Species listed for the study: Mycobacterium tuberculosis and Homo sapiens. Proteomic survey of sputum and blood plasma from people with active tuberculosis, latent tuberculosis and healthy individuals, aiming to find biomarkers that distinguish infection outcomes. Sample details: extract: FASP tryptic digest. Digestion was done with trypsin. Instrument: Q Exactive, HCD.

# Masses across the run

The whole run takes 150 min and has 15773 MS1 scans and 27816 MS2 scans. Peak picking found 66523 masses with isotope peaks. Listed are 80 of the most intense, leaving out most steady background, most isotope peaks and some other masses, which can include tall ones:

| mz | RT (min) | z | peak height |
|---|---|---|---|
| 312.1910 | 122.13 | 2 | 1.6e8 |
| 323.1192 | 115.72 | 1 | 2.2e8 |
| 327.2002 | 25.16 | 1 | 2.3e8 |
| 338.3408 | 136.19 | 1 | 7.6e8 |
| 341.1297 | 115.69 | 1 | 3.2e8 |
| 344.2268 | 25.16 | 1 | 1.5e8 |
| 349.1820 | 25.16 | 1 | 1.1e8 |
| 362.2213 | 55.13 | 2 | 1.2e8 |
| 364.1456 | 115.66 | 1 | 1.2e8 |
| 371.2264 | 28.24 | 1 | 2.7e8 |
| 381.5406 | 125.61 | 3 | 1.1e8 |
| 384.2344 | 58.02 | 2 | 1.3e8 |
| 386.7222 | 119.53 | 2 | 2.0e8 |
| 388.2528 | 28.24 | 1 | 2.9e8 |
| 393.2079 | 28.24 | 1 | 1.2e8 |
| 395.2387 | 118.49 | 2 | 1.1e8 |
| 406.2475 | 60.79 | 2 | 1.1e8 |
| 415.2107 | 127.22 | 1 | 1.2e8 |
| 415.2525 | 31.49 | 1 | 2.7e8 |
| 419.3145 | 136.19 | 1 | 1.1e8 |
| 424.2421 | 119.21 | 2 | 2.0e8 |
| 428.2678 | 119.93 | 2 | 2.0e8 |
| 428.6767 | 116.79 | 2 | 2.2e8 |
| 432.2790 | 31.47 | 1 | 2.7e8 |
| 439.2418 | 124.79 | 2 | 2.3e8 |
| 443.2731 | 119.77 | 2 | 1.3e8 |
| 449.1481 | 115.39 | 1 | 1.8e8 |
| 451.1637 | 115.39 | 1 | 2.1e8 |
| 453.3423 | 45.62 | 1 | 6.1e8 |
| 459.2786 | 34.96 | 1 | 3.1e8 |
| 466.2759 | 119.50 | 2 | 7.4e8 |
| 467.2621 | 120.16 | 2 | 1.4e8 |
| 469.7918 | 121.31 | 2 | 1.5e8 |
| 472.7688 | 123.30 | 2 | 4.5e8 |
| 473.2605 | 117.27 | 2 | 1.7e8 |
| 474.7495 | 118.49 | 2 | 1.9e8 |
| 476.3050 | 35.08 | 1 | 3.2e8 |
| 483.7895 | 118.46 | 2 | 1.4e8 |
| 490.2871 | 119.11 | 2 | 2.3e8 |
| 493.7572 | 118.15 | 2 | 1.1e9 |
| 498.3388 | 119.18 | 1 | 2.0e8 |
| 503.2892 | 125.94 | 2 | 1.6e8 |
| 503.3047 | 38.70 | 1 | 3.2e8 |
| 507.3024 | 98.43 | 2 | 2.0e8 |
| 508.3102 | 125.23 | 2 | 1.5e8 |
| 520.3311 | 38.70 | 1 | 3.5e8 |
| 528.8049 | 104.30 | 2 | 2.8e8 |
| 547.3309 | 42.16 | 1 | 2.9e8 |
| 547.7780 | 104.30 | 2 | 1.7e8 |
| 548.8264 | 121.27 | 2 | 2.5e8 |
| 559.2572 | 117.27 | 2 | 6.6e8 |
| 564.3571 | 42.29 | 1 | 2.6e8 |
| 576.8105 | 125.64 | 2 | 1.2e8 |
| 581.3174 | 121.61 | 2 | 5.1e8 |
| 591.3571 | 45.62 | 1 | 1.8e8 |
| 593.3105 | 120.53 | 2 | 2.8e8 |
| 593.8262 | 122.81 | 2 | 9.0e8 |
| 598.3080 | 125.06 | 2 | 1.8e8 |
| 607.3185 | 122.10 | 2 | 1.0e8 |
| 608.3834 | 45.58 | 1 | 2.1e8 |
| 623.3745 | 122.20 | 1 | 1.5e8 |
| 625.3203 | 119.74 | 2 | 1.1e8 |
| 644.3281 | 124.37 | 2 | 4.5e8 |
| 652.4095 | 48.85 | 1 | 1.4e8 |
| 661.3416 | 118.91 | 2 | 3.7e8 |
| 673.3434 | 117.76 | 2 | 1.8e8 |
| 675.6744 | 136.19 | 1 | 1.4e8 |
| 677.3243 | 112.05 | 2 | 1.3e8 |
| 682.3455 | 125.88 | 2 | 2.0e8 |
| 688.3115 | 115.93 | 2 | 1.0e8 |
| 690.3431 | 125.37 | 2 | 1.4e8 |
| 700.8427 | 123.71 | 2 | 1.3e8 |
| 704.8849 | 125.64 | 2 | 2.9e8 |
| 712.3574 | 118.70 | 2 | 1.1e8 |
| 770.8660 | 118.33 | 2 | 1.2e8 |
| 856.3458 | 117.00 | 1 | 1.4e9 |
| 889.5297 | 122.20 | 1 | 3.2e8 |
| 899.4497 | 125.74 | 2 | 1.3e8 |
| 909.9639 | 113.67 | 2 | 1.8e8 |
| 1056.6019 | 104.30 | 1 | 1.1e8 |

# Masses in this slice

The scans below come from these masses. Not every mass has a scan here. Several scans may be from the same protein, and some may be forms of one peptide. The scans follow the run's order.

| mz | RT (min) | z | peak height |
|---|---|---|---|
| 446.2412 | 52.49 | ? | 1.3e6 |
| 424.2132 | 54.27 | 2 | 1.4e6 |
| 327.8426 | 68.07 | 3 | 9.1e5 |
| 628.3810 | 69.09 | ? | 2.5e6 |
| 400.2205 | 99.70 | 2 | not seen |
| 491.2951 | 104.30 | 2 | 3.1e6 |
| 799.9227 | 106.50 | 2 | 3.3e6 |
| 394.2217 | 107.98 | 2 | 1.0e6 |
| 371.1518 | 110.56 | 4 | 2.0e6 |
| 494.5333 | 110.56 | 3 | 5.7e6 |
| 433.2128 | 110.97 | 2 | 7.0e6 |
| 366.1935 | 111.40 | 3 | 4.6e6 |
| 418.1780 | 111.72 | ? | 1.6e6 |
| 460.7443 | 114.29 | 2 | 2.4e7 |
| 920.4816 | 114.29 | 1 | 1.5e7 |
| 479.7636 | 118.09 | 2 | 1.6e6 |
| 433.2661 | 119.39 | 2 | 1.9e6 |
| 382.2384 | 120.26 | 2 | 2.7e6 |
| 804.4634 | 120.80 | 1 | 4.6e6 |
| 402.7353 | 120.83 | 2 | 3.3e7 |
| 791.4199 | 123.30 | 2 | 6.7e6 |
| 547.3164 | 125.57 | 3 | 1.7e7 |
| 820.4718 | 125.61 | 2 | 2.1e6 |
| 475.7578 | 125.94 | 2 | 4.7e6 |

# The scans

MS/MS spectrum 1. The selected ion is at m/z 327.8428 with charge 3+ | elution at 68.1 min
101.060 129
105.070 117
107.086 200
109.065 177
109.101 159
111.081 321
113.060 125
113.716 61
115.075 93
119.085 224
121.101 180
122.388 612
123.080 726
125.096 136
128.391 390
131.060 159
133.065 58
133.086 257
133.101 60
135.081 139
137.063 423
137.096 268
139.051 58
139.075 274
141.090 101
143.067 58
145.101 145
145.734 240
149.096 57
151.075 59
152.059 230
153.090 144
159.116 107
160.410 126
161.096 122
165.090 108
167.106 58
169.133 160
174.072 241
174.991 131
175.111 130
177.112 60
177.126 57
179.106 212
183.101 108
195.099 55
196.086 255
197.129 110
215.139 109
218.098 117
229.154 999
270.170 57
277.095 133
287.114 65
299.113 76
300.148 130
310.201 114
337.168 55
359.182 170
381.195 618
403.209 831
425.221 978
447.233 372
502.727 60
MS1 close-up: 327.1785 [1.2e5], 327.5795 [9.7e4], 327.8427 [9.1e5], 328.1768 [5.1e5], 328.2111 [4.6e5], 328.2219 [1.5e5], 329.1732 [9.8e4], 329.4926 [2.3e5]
Putative peptide: unknown

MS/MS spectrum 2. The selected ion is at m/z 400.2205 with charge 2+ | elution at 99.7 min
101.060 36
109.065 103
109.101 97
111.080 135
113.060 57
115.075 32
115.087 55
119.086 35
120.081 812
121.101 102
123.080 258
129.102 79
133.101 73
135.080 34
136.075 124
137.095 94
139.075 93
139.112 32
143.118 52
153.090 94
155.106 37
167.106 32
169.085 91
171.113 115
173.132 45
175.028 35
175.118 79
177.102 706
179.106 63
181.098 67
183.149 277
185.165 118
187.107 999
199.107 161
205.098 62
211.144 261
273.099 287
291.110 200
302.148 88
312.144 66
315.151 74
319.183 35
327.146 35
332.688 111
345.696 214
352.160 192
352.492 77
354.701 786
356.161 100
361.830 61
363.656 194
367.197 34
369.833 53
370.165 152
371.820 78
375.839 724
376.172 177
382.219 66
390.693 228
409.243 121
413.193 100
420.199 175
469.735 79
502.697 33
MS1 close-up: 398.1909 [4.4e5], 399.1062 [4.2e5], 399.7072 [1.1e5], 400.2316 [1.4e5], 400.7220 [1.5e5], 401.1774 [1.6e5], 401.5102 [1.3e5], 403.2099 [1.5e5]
Putative peptide: no peptide assigned

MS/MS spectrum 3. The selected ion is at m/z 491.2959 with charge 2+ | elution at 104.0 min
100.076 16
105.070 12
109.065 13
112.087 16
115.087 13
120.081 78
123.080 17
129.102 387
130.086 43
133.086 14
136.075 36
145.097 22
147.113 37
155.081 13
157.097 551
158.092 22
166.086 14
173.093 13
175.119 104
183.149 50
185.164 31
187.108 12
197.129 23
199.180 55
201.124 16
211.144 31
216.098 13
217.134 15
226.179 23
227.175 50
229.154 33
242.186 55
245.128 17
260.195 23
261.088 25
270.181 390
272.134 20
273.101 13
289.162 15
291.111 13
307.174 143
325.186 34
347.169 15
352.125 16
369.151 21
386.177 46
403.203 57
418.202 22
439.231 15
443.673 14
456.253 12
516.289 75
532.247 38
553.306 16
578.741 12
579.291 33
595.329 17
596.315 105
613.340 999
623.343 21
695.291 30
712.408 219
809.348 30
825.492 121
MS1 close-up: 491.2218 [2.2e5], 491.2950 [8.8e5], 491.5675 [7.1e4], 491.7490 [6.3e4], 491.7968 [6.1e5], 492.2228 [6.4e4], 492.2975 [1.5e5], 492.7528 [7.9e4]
Putative peptide: (carb)-IIVPLNNR (fairly high)
Protein: Immunoglobulin J chain (JCHAIN, P01591)
Fragment annotation:
100.076 16 ?
105.070 12 ?
109.065 13 ?
112.087 16 R-NH3 immonium
115.087 13 ?
120.081 78 ?
123.080 17 ?
129.102 387 a1
130.086 43 ?
133.086 14 ?
136.075 36 ?
145.097 22 ?
147.113 37 ?
155.081 13 ?
157.097 551 b1
158.092 22 y1-NH3
166.086 14 ?
173.093 13 ?
175.119 104 y1
183.149 50 int. PL-CO
185.164 31 ?
187.108 12 ?
197.129 23 int. VP
199.180 55 ?
201.124 16 ?
211.144 31 int. PL
216.098 13 ?
217.134 15 ?
226.179 23 ?
227.175 50 ?
229.154 33 ?
242.186 55 a2
245.128 17 ?
260.195 23 ?
261.088 25 ?
270.181 390 b2
272.134 20 y2-NH3
273.101 13 ?
289.162 15 y2
291.111 13 ?
307.174 143 y5^2
325.186 34 int. PLN
347.169 15 ?
352.125 16 ?
369.151 21 ?
386.177 46 y3-NH3
403.203 57 y3
418.202 22 ?
439.231 15 int. PLNN
443.673 14 ?
456.253 12 ?
516.289 75 y4
532.247 38 ?
553.306 16 ?
578.741 12 ?
579.291 33 ?
595.329 17 ?
596.315 105 y5-NH3
613.340 999 y5
623.343 21 ?
695.291 30 ?
712.408 219 y6
809.348 30 ?
825.492 121 y7

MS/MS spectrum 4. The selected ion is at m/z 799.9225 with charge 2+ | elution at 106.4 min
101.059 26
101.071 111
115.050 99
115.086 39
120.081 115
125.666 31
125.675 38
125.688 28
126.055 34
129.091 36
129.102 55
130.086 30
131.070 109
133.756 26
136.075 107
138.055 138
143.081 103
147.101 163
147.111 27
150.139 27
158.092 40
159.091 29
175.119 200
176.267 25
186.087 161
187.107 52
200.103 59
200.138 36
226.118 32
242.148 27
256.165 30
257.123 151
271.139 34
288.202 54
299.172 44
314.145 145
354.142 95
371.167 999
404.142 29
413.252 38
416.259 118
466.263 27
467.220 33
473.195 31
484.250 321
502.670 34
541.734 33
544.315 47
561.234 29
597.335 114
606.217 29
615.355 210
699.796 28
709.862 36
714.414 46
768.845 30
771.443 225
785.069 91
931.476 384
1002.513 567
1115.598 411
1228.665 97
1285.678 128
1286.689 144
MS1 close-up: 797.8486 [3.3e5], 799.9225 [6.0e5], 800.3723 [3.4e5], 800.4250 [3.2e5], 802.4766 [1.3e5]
Putative peptide: (carb)-AAQGLLAC(cam)GVAQGALR (fairly high)
Protein: Peptidoglycan recognition protein 1 (PGLYRP1, O75594)
Fragment annotation:
101.059 26 ?
101.071 111 Q immonium
115.050 99 b1
115.086 39 ?
120.081 115 ?
125.666 31 ?
125.675 38 ?
125.688 28 ?
126.055 34 ?
129.091 36 ?
129.102 55 ?
130.086 30 ?
131.070 109 ?
133.756 26 ?
136.075 107 ?
138.055 138 ?
143.081 103 ?
147.101 163 ?
147.111 27 ?
150.139 27 ?
158.092 40 a2
159.091 29 ?
175.119 200 y1
176.267 25 ?
186.087 161 b2
187.107 52 ?
200.103 59 int. AQ
200.138 36 ?
226.118 32 ?
242.148 27 int. GAL
256.165 30 ?
257.123 151 int. AQG
271.139 34 ?
288.202 54 y2
299.172 44 int. QGL
314.145 145 b3
354.142 95 b4-NH3
371.167 999 b4
404.142 29 ?
413.252 38 ?
416.259 118 y4
466.263 27 ?
467.220 33 b5-NH3
473.195 31 ?
484.250 321 b5
502.670 34 ?
541.734 33 ?
544.315 47 y5
561.234 29 ?
597.335 114 b6
606.217 29 ?
615.355 210 y6
699.796 28 ?
709.862 36 ?
714.414 46 ?
768.845 30 ?
771.443 225 y8
785.069 91 ?
931.476 384 y9
1002.513 567 y10
1115.598 411 y11
1228.665 97 ?
1285.678 128 ?
1286.689 144 ?

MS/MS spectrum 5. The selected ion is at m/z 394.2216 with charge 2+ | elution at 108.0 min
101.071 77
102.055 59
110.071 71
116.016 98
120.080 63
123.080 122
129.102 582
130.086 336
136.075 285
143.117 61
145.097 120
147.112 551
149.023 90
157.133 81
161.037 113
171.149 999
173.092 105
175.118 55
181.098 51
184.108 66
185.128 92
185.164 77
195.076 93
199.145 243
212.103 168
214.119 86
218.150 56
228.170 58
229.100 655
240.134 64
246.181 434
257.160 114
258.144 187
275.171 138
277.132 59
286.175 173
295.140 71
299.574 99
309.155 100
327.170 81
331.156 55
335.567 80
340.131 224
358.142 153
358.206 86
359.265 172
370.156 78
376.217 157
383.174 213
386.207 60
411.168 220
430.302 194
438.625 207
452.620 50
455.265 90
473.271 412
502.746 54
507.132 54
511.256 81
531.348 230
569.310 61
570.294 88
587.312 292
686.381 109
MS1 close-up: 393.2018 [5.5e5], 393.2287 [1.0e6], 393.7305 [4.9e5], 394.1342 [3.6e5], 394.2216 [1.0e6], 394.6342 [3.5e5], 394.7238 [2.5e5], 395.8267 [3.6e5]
Putative peptide: C(pyrocam)LTAIVK (medium)
Protein: Annexin A1 (ANXA1, P04083), if the peptide is right
Fragment annotation:
101.071 77 ?
102.055 59 ?
110.071 71 ?
116.016 98 a1
120.080 63 ?
123.080 122 ?
129.102 582 y1-H2O
130.086 336 y1-NH3
136.075 285 ?
143.117 61 ?
145.097 120 ?
147.112 551 y1
149.023 90 ?
157.133 81 ?
161.037 113 ?
171.149 999 ?
173.092 105 ?
175.118 55 ?
181.098 51 ?
184.108 66 ?
185.128 92 ?
185.164 77 ?
195.076 93 ?
199.145 243 ?
212.103 168 ?
214.119 86 ?
218.150 56 ?
228.170 58 y2-H2O
229.100 655 a2
240.134 64 ?
246.181 434 y2
257.160 114 ?
258.144 187 ?
275.171 138 ?
277.132 59 ?
286.175 173 int. LTA
295.140 71 ?
299.574 99 ?
309.155 100 ?
327.170 81 ?
331.156 55 ?
335.567 80 ?
340.131 224 b3-H2O
358.142 153 b3
358.206 86 ?
359.265 172 y3
370.156 78 ?
376.217 157 ?
383.174 213 ?
386.207 60 ?
411.168 220 b4-H2O
430.302 194 y4
438.625 207 ?
452.620 50 ?
455.265 90 ?
473.271 412 ?
502.746 54 ?
507.132 54 ?
511.256 81 ?
531.348 230 y5
569.310 61 ?
570.294 88 ?
587.312 292 ?
686.381 109 ?

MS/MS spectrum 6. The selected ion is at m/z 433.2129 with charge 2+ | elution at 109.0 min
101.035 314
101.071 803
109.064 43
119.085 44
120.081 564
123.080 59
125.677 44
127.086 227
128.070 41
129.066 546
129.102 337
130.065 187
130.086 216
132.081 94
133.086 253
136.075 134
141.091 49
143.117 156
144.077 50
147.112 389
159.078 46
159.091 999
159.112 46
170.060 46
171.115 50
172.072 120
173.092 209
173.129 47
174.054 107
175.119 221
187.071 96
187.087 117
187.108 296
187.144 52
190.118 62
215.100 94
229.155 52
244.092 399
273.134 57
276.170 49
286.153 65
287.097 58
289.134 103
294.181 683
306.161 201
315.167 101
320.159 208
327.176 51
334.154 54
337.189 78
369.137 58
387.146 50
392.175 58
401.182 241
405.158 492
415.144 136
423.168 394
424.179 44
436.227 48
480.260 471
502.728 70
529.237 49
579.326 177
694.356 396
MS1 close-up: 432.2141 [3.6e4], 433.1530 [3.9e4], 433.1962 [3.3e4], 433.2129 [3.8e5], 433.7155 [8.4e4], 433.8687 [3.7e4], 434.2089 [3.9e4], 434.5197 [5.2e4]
Putative peptide: (carb)-GADVWFK (fairly high)
Protein: Protein S100-A8 (S100A8, P05109)
Fragment annotation:
101.035 314 b1
101.071 803 ?
109.064 43 ?
119.085 44 ?
120.081 564 F immonium
123.080 59 ?
125.677 44 ?
127.086 227 ?
128.070 41 ?
129.066 546 ?
129.102 337 y1-H2O
130.065 187 ?
130.086 216 y1-NH3
132.081 94 ?
133.086 253 ?
136.075 134 ?
141.091 49 ?
143.117 156 ?
144.077 50 a2
147.112 389 y1
159.078 46 ?
159.091 999 W immonium
159.112 46 ?
170.060 46 ?
171.115 50 ?
172.072 120 b2
173.092 209 ?
173.129 47 ?
174.054 107 ?
175.119 221 ?
187.071 96 ?
187.087 117 ?
187.108 296 ?
187.144 52 ?
190.118 62 ?
215.100 94 ?
229.155 52 ?
244.092 399 ?
273.134 57 ?
276.170 49 y2-H2O
286.153 65 ?
287.097 58 b3
289.134 103 ?
294.181 683 y2
306.161 201 ?
315.167 101 ?
320.159 208 ?
327.176 51 ?
334.154 54 ?
337.189 78 ?
369.137 58 ?
387.146 50 ?
392.175 58 ?
401.182 241 int. DVW
405.158 492 ?
415.144 136 ?
423.168 394 ?
424.179 44 ?
436.227 48 ?
480.260 471 y3
502.728 70 ?
529.237 49 ?
579.326 177 y4
694.356 396 y5

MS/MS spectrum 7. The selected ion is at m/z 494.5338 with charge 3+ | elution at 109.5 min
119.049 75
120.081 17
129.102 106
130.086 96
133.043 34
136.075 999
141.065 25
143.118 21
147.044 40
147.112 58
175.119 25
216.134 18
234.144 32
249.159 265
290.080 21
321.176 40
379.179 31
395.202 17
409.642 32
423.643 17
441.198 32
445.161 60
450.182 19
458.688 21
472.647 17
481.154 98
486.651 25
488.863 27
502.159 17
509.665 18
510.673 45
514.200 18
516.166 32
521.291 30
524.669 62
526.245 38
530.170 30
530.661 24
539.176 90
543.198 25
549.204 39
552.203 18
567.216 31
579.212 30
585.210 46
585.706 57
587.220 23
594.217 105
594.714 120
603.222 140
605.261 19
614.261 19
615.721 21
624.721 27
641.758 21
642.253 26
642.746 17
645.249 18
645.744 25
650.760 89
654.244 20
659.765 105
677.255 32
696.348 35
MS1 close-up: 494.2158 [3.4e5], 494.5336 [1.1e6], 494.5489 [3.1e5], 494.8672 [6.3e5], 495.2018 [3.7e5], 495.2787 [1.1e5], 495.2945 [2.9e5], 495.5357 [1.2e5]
Putative peptide: YIC(cam)ENQDSISSK, carrying a calcium ion in place of two protons (+37.947 Da) at an undetermined site (fairly high)
Protein: Albumin (ALB, P02768)
Fragment annotation:
119.049 75 ?
120.081 17 ?
129.102 106 y1-H2O
130.086 96 y1-NH3
133.043 34 C(cam) immonium
136.075 999 Y immonium
141.065 25 ?
143.118 21 ?
147.044 40 ?
147.112 58 y1
175.119 25 ?
216.134 18 y2-H2O
234.144 32 y2
249.159 265 a2
290.080 21 ?
321.176 40 y3
379.179 31 ?
395.202 17 ?
409.642 32 ?
423.643 17 ?
441.198 32 ?
445.161 60 ?
450.182 19 ?
458.688 21 ?
472.647 17 ?
481.154 98 ?
486.651 25 ?
488.863 27 prec-NH3^3
502.159 17 ?
509.665 18 ?
510.673 45 ?
514.200 18 y9-H2O^2
516.166 32 ?
521.291 30 y5
524.669 62 ?
526.245 38 ?
530.170 30 ?
530.661 24 ?
539.176 90 ?
543.198 25 ?
549.204 39 ?
552.203 18 ?
567.216 31 ?
579.212 30 ?
585.210 46 ?
585.706 57 ?
587.220 23 ?
594.217 105 y10-H2O^2
594.714 120 y10-NH3^2
603.222 140 y10^2
605.261 19 ?
614.261 19 ?
615.721 21 ?
624.721 27 ?
641.758 21 ?
642.253 26 ?
642.746 17 ?
645.249 18 ?
645.744 25 ?
650.760 89 y11-H2O^2
654.244 20 ?
659.765 105 y11^2
677.255 32 ?
696.348 35 ?

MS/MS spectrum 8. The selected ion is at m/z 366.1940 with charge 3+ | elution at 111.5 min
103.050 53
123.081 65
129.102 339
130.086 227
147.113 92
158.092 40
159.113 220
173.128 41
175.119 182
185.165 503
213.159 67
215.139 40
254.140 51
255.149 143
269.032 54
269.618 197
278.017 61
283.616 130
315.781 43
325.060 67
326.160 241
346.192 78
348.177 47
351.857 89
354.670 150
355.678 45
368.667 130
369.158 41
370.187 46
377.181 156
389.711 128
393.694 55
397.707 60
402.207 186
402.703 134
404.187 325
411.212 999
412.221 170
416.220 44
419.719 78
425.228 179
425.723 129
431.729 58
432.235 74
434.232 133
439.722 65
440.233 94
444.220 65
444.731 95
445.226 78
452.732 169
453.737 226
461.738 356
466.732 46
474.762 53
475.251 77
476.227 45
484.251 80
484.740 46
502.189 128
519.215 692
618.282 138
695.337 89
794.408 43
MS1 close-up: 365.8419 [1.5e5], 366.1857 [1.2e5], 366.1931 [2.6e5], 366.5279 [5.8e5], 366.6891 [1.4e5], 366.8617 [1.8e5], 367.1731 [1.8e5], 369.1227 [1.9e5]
Putative peptide: unidentified

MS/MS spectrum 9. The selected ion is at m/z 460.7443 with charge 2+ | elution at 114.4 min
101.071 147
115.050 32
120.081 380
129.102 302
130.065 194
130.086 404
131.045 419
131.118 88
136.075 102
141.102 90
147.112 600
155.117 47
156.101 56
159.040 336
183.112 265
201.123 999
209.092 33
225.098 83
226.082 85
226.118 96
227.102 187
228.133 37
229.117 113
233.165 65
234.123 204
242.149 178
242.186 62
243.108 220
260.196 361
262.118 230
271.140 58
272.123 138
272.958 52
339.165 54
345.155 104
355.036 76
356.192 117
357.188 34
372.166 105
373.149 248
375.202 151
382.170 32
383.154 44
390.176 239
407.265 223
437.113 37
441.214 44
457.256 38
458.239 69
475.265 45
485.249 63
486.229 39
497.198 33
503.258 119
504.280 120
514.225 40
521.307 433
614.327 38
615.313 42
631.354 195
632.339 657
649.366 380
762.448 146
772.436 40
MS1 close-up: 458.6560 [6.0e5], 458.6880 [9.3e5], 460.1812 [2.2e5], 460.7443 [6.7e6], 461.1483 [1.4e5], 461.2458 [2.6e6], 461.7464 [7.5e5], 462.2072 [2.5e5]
Putative peptide: (carb)-DLQNFLK (fairly high)
Protein: Protein S100-A9 (S100A9, P06702)
Fragment annotation:
101.071 147 Q immonium
115.050 32 ?
120.081 380 F immonium
129.102 302 y1-H2O
130.065 194 ?
130.086 404 y1-NH3
131.045 419 a1
131.118 88 ?
136.075 102 ?
141.102 90 ?
147.112 600 y1
155.117 47 ?
156.101 56 ?
159.040 336 b1
183.112 265 ?
201.123 999 ?
209.092 33 ?
225.098 83 ?
226.082 85 ?
226.118 96 ?
227.102 187 ?
228.133 37 ?
229.117 113 ?
233.165 65 ?
234.123 204 int. NF-CO
242.149 178 int. LQ
242.186 62 y2-H2O
243.108 220 int. QN
260.196 361 y2
262.118 230 int. NF
271.140 58 ?
272.123 138 b2
272.958 52 ?
339.165 54 ?
345.155 104 ?
355.036 76 ?
356.192 117 int. LQN
357.188 34 ?
372.166 105 ?
373.149 248 ?
375.202 151 int. NFL
382.170 32 b3-H2O
383.154 44 b3-NH3
390.176 239 int. QNF
407.265 223 y3
437.113 37 ?
441.214 44 ?
457.256 38 ?
458.239 69 ?
475.265 45 ?
485.249 63 ?
486.229 39 a4
497.198 33 b4-NH3
503.258 119 int. LQNF
504.280 120 y4-NH3
514.225 40 b4
521.307 433 y4
614.327 38 ?
615.313 42 ?
631.354 195 ?
632.339 657 y5-NH3
649.366 380 y5
762.448 146 y6
772.436 40 ?

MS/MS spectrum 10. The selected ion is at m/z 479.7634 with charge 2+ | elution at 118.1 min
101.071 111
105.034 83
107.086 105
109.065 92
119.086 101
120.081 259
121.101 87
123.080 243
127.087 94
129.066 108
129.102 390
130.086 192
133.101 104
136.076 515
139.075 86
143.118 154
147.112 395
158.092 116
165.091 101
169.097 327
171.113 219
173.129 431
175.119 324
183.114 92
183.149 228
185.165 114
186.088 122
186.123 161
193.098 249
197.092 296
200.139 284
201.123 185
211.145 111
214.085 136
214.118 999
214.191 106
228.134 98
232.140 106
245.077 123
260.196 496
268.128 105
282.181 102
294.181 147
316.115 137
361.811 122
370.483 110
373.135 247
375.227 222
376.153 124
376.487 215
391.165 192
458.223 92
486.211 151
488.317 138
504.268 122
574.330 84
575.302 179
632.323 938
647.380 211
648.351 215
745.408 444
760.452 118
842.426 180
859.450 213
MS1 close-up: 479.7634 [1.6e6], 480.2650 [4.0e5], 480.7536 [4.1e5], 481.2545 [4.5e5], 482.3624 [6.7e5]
Putative peptide: VNIGAEDLK (high)
Protein: Plastin-2 (LCP1, P13796)
Fragment annotation:
101.071 111 ?
105.034 83 ?
107.086 105 ?
109.065 92 ?
119.086 101 ?
120.081 259 ?
121.101 87 ?
123.080 243 ?
127.087 94 ?
129.066 108 ?
129.102 390 y1-H2O
130.086 192 y1-NH3
133.101 104 ?
136.076 515 ?
139.075 86 ?
143.118 154 ?
147.112 395 y1
158.092 116 ?
165.091 101 ?
169.097 327 ?
171.113 219 ?
173.129 431 ?
175.119 324 ?
183.114 92 ?
183.149 228 ?
185.165 114 ?
186.088 122 ?
186.123 161 a2
193.098 249 ?
197.092 296 b2-NH3
200.139 284 ?
201.123 185 ?
211.145 111 ?
214.085 136 ?
214.118 999 b2
214.191 106 ?
228.134 98 ?
232.140 106 ?
245.077 123 ?
260.196 496 y2
268.128 105 ?
282.181 102 ?
294.181 147 ?
316.115 137 int. AED
361.811 122 ?
370.483 110 ?
373.135 247 int. GAED
375.227 222 y3
376.153 124 ?
376.487 215 ?
391.165 192 ?
458.223 92 ?
486.211 151 ?
488.317 138 ?
504.268 122 y4
574.330 84 ?
575.302 179 y5
632.323 938 y6
647.380 211 ?
648.351 215 ?
745.408 444 y7
760.452 118 ?
842.426 180 y8-NH3
859.450 213 y8

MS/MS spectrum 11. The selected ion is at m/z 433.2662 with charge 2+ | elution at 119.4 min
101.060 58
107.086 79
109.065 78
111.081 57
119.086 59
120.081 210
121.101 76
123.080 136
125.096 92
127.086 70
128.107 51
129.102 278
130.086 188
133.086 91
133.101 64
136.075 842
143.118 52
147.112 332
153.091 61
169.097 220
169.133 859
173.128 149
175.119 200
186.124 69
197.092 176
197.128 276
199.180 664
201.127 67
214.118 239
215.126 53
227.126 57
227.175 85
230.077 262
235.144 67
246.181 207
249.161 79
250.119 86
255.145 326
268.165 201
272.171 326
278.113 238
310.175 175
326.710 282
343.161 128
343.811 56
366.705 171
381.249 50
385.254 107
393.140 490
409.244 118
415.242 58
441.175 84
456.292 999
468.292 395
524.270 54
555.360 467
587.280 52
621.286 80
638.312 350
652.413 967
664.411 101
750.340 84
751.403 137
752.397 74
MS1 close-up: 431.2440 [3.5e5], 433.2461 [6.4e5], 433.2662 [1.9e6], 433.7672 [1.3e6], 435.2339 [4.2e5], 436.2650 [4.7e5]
Putative peptide: VNPVALPR (high)
Protein: Cathepsin G (CTSG, P08311)
Fragment annotation:
101.060 58 ?
107.086 79 ?
109.065 78 ?
111.081 57 ?
119.086 59 ?
120.081 210 ?
121.101 76 ?
123.080 136 ?
125.096 92 ?
127.086 70 ?
128.107 51 ?
129.102 278 ?
130.086 188 ?
133.086 91 ?
133.101 64 ?
136.075 842 ?
143.118 52 ?
147.112 332 ?
153.091 61 ?
169.097 220 ?
169.133 859 ?
173.128 149 ?
175.119 200 y1
186.124 69 a2
197.092 176 b2-NH3
197.128 276 ?
199.180 664 ?
201.127 67 ?
214.118 239 b2
215.126 53 ?
227.126 57 ?
227.175 85 ?
230.077 262 ?
235.144 67 ?
246.181 207 ?
249.161 79 ?
250.119 86 ?
255.145 326 y2-NH3
268.165 201 int. PVA
272.171 326 y2
278.113 238 ?
310.175 175 ?
326.710 282 y6^2
343.161 128 ?
343.811 56 ?
366.705 171 ?
381.249 50 int. PVAL
385.254 107 y3
393.140 490 ?
409.244 118 ?
415.242 58 ?
441.175 84 ?
456.292 999 y4
468.292 395 ?
524.270 54 ?
555.360 467 y5
587.280 52 ?
621.286 80 ?
638.312 350 ?
652.413 967 y6
664.411 101 ?
750.340 84 ?
751.403 137 ?
752.397 74 ?

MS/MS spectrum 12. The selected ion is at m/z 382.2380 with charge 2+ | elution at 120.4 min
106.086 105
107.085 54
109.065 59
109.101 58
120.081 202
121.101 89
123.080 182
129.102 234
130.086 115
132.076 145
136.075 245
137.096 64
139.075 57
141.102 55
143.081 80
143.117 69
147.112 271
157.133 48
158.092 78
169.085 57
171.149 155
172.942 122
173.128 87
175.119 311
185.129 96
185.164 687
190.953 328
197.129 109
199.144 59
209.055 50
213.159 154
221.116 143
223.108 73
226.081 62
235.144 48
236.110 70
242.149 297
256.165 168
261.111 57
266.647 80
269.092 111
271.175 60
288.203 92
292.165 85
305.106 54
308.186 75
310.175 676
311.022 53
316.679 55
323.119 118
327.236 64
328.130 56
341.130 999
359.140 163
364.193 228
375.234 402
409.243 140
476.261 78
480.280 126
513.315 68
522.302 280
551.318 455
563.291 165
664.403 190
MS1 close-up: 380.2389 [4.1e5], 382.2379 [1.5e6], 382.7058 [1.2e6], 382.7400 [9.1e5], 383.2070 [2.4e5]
Putative peptide: VLAAVYK (high)
Protein: Fructose-bisphosphate aldolase C (ALDOC, P09972) (or a close relative)
Fragment annotation:
106.086 105 ?
107.085 54 ?
109.065 59 ?
109.101 58 ?
120.081 202 ?
121.101 89 ?
123.080 182 ?
129.102 234 y1-H2O
130.086 115 y1-NH3
132.076 145 ?
136.075 245 Y immonium
137.096 64 ?
139.075 57 ?
141.102 55 ?
143.081 80 ?
143.117 69 ?
147.112 271 y1
157.133 48 ?
158.092 78 ?
169.085 57 ?
171.149 155 ?
172.942 122 ?
173.128 87 ?
175.119 311 ?
185.129 96 ?
185.164 687 a2
190.953 328 ?
197.129 109 ?
199.144 59 ?
209.055 50 ?
213.159 154 b2
221.116 143 ?
223.108 73 ?
226.081 62 ?
235.144 48 ?
236.110 70 ?
242.149 297 int. AAV
256.165 168 int. LAA
261.111 57 ?
266.647 80 ?
269.092 111 ?
271.175 60 ?
288.203 92 ?
292.165 85 y2-H2O
305.106 54 ?
308.186 75 ?
310.175 676 y2
311.022 53 ?
316.679 55 ?
323.119 118 ?
327.236 64 ?
328.130 56 ?
341.130 999 ?
359.140 163 ?
364.193 228 ?
375.234 402 ?
409.243 140 y3
476.261 78 ?
480.280 126 y4
513.315 68 ?
522.302 280 ?
551.318 455 y5
563.291 165 ?
664.403 190 y6

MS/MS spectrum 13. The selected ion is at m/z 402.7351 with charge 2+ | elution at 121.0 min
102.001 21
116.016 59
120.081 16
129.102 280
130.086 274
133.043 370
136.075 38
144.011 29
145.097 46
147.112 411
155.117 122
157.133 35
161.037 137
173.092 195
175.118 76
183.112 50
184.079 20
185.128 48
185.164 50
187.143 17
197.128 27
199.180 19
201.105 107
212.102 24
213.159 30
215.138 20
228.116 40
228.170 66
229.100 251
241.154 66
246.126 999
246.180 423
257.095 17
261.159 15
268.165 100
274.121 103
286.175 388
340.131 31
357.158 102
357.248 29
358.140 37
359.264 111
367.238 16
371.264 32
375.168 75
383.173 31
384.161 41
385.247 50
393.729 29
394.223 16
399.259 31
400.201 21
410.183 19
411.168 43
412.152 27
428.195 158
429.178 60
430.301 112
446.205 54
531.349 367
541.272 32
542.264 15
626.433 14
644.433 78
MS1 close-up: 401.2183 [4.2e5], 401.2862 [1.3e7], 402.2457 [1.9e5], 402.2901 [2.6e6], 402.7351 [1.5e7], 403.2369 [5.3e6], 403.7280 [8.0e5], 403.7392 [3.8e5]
Putative peptide: C(cam)LTAIVK (high)
Protein: Annexin A1 (ANXA1, P04083)
Fragment annotation:
102.001 21 ?
116.016 59 ?
120.081 16 ?
129.102 280 y1-H2O
130.086 274 y1-NH3
133.043 370 a1
136.075 38 ?
144.011 29 ?
145.097 46 int. TA-CO
147.112 411 y1
155.117 122 ?
157.133 35 int. AI-CO
161.037 137 ?
173.092 195 int. TA
175.118 76 ?
183.112 50 ?
184.079 20 ?
185.128 48 int. AI
185.164 50 int. IV-CO
187.143 17 int. LT-CO
197.128 27 int. LT-H2O
199.180 19 ?
201.105 107 ?
212.102 24 ?
213.159 30 int. IV
215.138 20 int. LT
228.116 40 ?
228.170 66 y2-H2O
229.100 251 ?
241.154 66 ?
246.126 999 a2
246.180 423 y2
257.095 17 ?
261.159 15 ?
268.165 100 int. LTA-H2O
274.121 103 b2
286.175 388 int. LTA
340.131 31 ?
357.158 102 b3-H2O
357.248 29 ?
358.140 37 ?
359.264 111 y3
367.238 16 ?
371.264 32 ?
375.168 75 b3
383.173 31 ?
384.161 41 ?
385.247 50 ?
393.729 29 prec-H2O^2
394.223 16 prec-NH3^2
399.259 31 int. LTAI
400.201 21 ?
410.183 19 ?
411.168 43 ?
412.152 27 ?
428.195 158 b4-H2O
429.178 60 ?
430.301 112 y4
446.205 54 b4
531.349 367 y5
541.272 32 ?
542.264 15 ?
626.433 14 ?
644.433 78 y6

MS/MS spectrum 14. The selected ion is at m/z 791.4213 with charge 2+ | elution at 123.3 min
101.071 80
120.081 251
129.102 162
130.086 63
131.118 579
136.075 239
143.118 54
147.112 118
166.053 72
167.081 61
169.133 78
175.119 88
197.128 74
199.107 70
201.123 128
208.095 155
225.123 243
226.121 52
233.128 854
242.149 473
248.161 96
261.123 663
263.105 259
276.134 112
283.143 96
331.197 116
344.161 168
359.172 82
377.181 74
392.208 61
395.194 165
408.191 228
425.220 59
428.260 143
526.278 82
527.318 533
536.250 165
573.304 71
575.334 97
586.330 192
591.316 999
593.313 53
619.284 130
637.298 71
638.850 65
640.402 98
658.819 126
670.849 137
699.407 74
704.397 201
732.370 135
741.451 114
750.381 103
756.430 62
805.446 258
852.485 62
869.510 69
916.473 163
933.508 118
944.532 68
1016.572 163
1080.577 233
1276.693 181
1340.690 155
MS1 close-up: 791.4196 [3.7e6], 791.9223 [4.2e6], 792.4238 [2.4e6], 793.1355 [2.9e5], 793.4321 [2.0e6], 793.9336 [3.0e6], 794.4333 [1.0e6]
Putative peptide: LQPYFQTLPVM(ox)TK (high)
Protein: Bactericidal permeability-increasing protein (BPI, P17213)
Fragment annotation:
101.071 80 Q immonium
120.081 251 F immonium
129.102 162 y1-H2O
130.086 63 y1-NH3
131.118 579 ?
136.075 239 Y immonium
143.118 54 ?
147.112 118 y1
166.053 72 ?
167.081 61 ?
169.133 78 ?
175.119 88 ?
197.128 74 ?
199.107 70 ?
201.123 128 ?
208.095 155 ?
225.123 243 b2-NH3
226.121 52 ?
233.128 854 ?
242.149 473 b2
248.161 96 y2
261.123 663 ?
263.105 259 ?
276.134 112 ?
283.143 96 ?
331.197 116 y3-CH4SO
344.161 168 int. PVM(ox)
359.172 82 ?
377.181 74 y3-H2O
392.208 61 ?
395.194 165 y3
408.191 228 int. PYF
425.220 59 ?
428.260 143 ?
526.278 82 ?
527.318 533 y5-CH4SO
536.250 165 int. QPYF
573.304 71 y5-H2O
575.334 97 ?
586.330 192 ?
591.316 999 y5
593.313 53 ?
619.284 130 ?
637.298 71 int. PYFQT
638.850 65 y11-CH4SO^2
640.402 98 y6-CH4SO
658.819 126 ?
670.849 137 y11^2
699.407 74 ?
704.397 201 y6
732.370 135 ?
741.451 114 y7-CH4SO
750.381 103 int. PYFQTL
756.430 62 ?
805.446 258 y7
852.485 62 ?
869.510 69 y8-CH4SO
916.473 163 y8-NH3
933.508 118 y8
944.532 68 ?
1016.572 163 y9-CH4SO
1080.577 233 y9
1276.693 181 y11-CH4SO
1340.690 155 y11

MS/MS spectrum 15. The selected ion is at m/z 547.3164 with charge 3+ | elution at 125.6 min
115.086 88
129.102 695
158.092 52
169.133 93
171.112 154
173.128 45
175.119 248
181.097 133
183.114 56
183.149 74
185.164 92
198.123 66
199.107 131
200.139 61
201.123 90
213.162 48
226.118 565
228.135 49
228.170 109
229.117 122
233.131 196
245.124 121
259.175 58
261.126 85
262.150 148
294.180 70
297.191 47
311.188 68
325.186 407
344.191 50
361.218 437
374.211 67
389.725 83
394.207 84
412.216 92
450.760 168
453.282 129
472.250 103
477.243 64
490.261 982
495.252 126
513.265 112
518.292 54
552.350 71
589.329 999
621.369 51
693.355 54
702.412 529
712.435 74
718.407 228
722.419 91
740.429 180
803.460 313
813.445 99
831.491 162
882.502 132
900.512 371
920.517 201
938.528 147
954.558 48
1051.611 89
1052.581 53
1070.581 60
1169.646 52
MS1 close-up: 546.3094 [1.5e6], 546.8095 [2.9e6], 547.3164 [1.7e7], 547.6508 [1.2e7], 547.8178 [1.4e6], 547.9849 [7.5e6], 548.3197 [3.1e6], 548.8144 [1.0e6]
Putative peptide: KVPQVSTPTLVEVSR (high)
Protein: Albumin (ALB, P02768)
Fragment annotation:
115.086 88 ?
129.102 695 ?
158.092 52 y1-NH3
169.133 93 ?
171.112 154 int. TP-CO
173.128 45 ?
175.119 248 y1
181.097 133 int. TP-H2O
183.114 56 ?
183.149 74 ?
185.164 92 ?
198.123 66 int. PQ-CO
199.107 131 int. TP
200.139 61 int. QV-CO
201.123 90 int. VE-CO
213.162 48 ?
226.118 565 int. PQ
228.135 49 int. QV
228.170 109 b2
229.117 122 int. VE
233.131 196 ?
245.124 121 y2-NH3
259.175 58 ?
261.126 85 ?
262.150 148 y2
294.180 70 ?
297.191 47 ?
311.188 68 b6-H2O^2
325.186 407 int. VPQ
344.191 50 y3-NH3
361.218 437 y3
374.211 67 ?
389.725 83 ?
394.207 84 ?
412.216 92 int. PQVS
450.760 168 y8^2
453.282 129 b4
472.250 103 y4-H2O
477.243 64 ?
490.261 982 y4
495.252 126 ?
513.265 112 int. PQVST
518.292 54 ?
552.350 71 b5
589.329 999 y5
621.369 51 b6-H2O
693.355 54 ?
702.412 529 y6
712.435 74 a7
718.407 228 ?
722.419 91 b7-H2O
740.429 180 b7
803.460 313 y7
813.445 99 ?
831.491 162 ?
882.502 132 y8-H2O
900.512 371 y8
920.517 201 b9-H2O
938.528 147 b9
954.558 48 ?
1051.611 89 b10
1052.581 53 ?
1070.581 60 y10-H2O
1169.646 52 y11-H2O

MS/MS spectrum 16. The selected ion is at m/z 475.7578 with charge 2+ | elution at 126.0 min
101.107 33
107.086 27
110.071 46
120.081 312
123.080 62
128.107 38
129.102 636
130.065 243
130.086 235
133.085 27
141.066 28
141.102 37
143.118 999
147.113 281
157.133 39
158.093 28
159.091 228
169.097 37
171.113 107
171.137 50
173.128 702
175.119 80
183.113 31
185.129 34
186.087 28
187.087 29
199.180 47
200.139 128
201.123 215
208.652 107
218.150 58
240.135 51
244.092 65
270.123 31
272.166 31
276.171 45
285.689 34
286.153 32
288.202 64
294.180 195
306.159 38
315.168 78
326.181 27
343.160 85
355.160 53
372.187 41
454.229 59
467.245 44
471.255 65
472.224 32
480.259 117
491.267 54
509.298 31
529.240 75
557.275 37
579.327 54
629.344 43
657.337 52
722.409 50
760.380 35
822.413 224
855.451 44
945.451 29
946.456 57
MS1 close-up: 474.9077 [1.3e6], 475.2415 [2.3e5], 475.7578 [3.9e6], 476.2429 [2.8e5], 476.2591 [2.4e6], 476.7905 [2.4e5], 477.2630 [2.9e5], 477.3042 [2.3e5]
Against scan 6, this peptide measures about 85.09 Da heavier. Shared peaks include that scan's y1, y2, y3 and y4. Shifted by that mass: scan 6's b3 to 372.19 (b4 here).
Putative peptide: KGADVWFK (high)
Protein: Protein S100-A8 (S100A8, P05109)
Fragment annotation:
101.107 33 a1
107.086 27 ?
110.071 46 ?
120.081 312 F immonium
123.080 62 ?
128.107 38 ?
129.102 636 y1-H2O
130.065 243 ?
130.086 235 y1-NH3
133.085 27 ?
141.066 28 ?
141.102 37 ?
143.118 999 ?
147.113 281 y1
157.133 39 ?
158.093 28 ?
159.091 228 W immonium
169.097 37 b2-NH3
171.113 107 ?
171.137 50 ?
173.128 702 ?
175.119 80 ?
183.113 31 ?
185.129 34 ?
186.087 28 ?
187.087 29 ?
199.180 47 ?
200.139 128 ?
201.123 215 ?
208.652 107 ?
218.150 58 ?
240.135 51 b3-NH3
244.092 65 int. GAD
270.123 31 ?
272.166 31 ?
276.171 45 y2-H2O
285.689 34 ?
286.153 32 ?
288.202 64 ?
294.180 195 y2
306.159 38 ?
315.168 78 ?
326.181 27 ?
343.160 85 int. GADV
355.160 53 b4-NH3
372.187 41 b4
454.229 59 b5-NH3
467.245 44 prec-NH3^2
471.255 65 b5
472.224 32 ?
480.259 117 y3
491.267 54 ?
509.298 31 ?
529.240 75 ?
557.275 37 ?
579.327 54 y4
629.344 43 a6
657.337 52 b6
722.409 50 ?
760.380 35 ?
822.413 224 y7
855.451 44 ?
945.451 29 ?
946.456 57 ?

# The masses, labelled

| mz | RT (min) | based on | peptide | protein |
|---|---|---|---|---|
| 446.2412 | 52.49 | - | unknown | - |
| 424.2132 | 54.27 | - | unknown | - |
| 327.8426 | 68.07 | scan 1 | unknown | - |
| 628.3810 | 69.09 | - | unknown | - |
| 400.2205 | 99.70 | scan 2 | unknown | - |
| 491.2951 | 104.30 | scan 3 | (carb)-IIVPLNNR | JCHAIN |
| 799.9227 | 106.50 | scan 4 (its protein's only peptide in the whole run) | (carb)-AAQGLLAC(cam)GVAQGALR | PGLYRP1 (rests on one peptide) |
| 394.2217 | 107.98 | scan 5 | C(pyrocam)LTAIVK (uncertain) | ANXA1, if the peptide is right |
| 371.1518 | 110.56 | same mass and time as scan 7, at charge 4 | YIC(cam)ENQDSISSK + a calcium ion in place of two protons (+37.947 Da) (site open) | ALB |
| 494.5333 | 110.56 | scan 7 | YIC(cam)ENQDSISSK, carrying a calcium ion in place of two protons (+37.947 Da) at an undetermined site | ALB |
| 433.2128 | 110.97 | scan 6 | (carb)-GADVWFK | S100A8 |
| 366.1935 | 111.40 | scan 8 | unknown | - |
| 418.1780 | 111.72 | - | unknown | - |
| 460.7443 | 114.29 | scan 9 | (carb)-DLQNFLK | S100A9 |
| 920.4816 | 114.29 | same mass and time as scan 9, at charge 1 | (carb)-DLQNFLK | S100A9 |
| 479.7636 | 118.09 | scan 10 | VNIGAEDLK | LCP1 |
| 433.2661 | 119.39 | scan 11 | VNPVALPR | CTSG |
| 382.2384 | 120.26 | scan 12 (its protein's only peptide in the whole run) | VLAAVYK | ALDOC (or a close relative) (rests on one peptide) |
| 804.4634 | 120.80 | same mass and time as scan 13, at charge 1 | C(cam)LTAIVK | ANXA1 |
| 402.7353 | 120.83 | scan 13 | C(cam)LTAIVK | ANXA1 |
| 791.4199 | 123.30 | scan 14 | LQPYFQTLPVM(ox)TK | BPI |
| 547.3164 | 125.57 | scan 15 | KVPQVSTPTLVEVSR | ALB |
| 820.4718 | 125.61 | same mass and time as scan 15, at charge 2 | KVPQVSTPTLVEVSR | ALB |
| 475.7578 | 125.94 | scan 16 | KGADVWFK | S100A8 |

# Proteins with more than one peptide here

- Scans 6 and 16: 2 peptides of Protein S100-A8 (S100A8, P05109). These scans cover residues 49-56 of its 93 residues.
- Scans 7 and 15: 2 peptides of Albumin (ALB, P02768). These scans cover residues 287-298 and 438-452 of its 609 residues.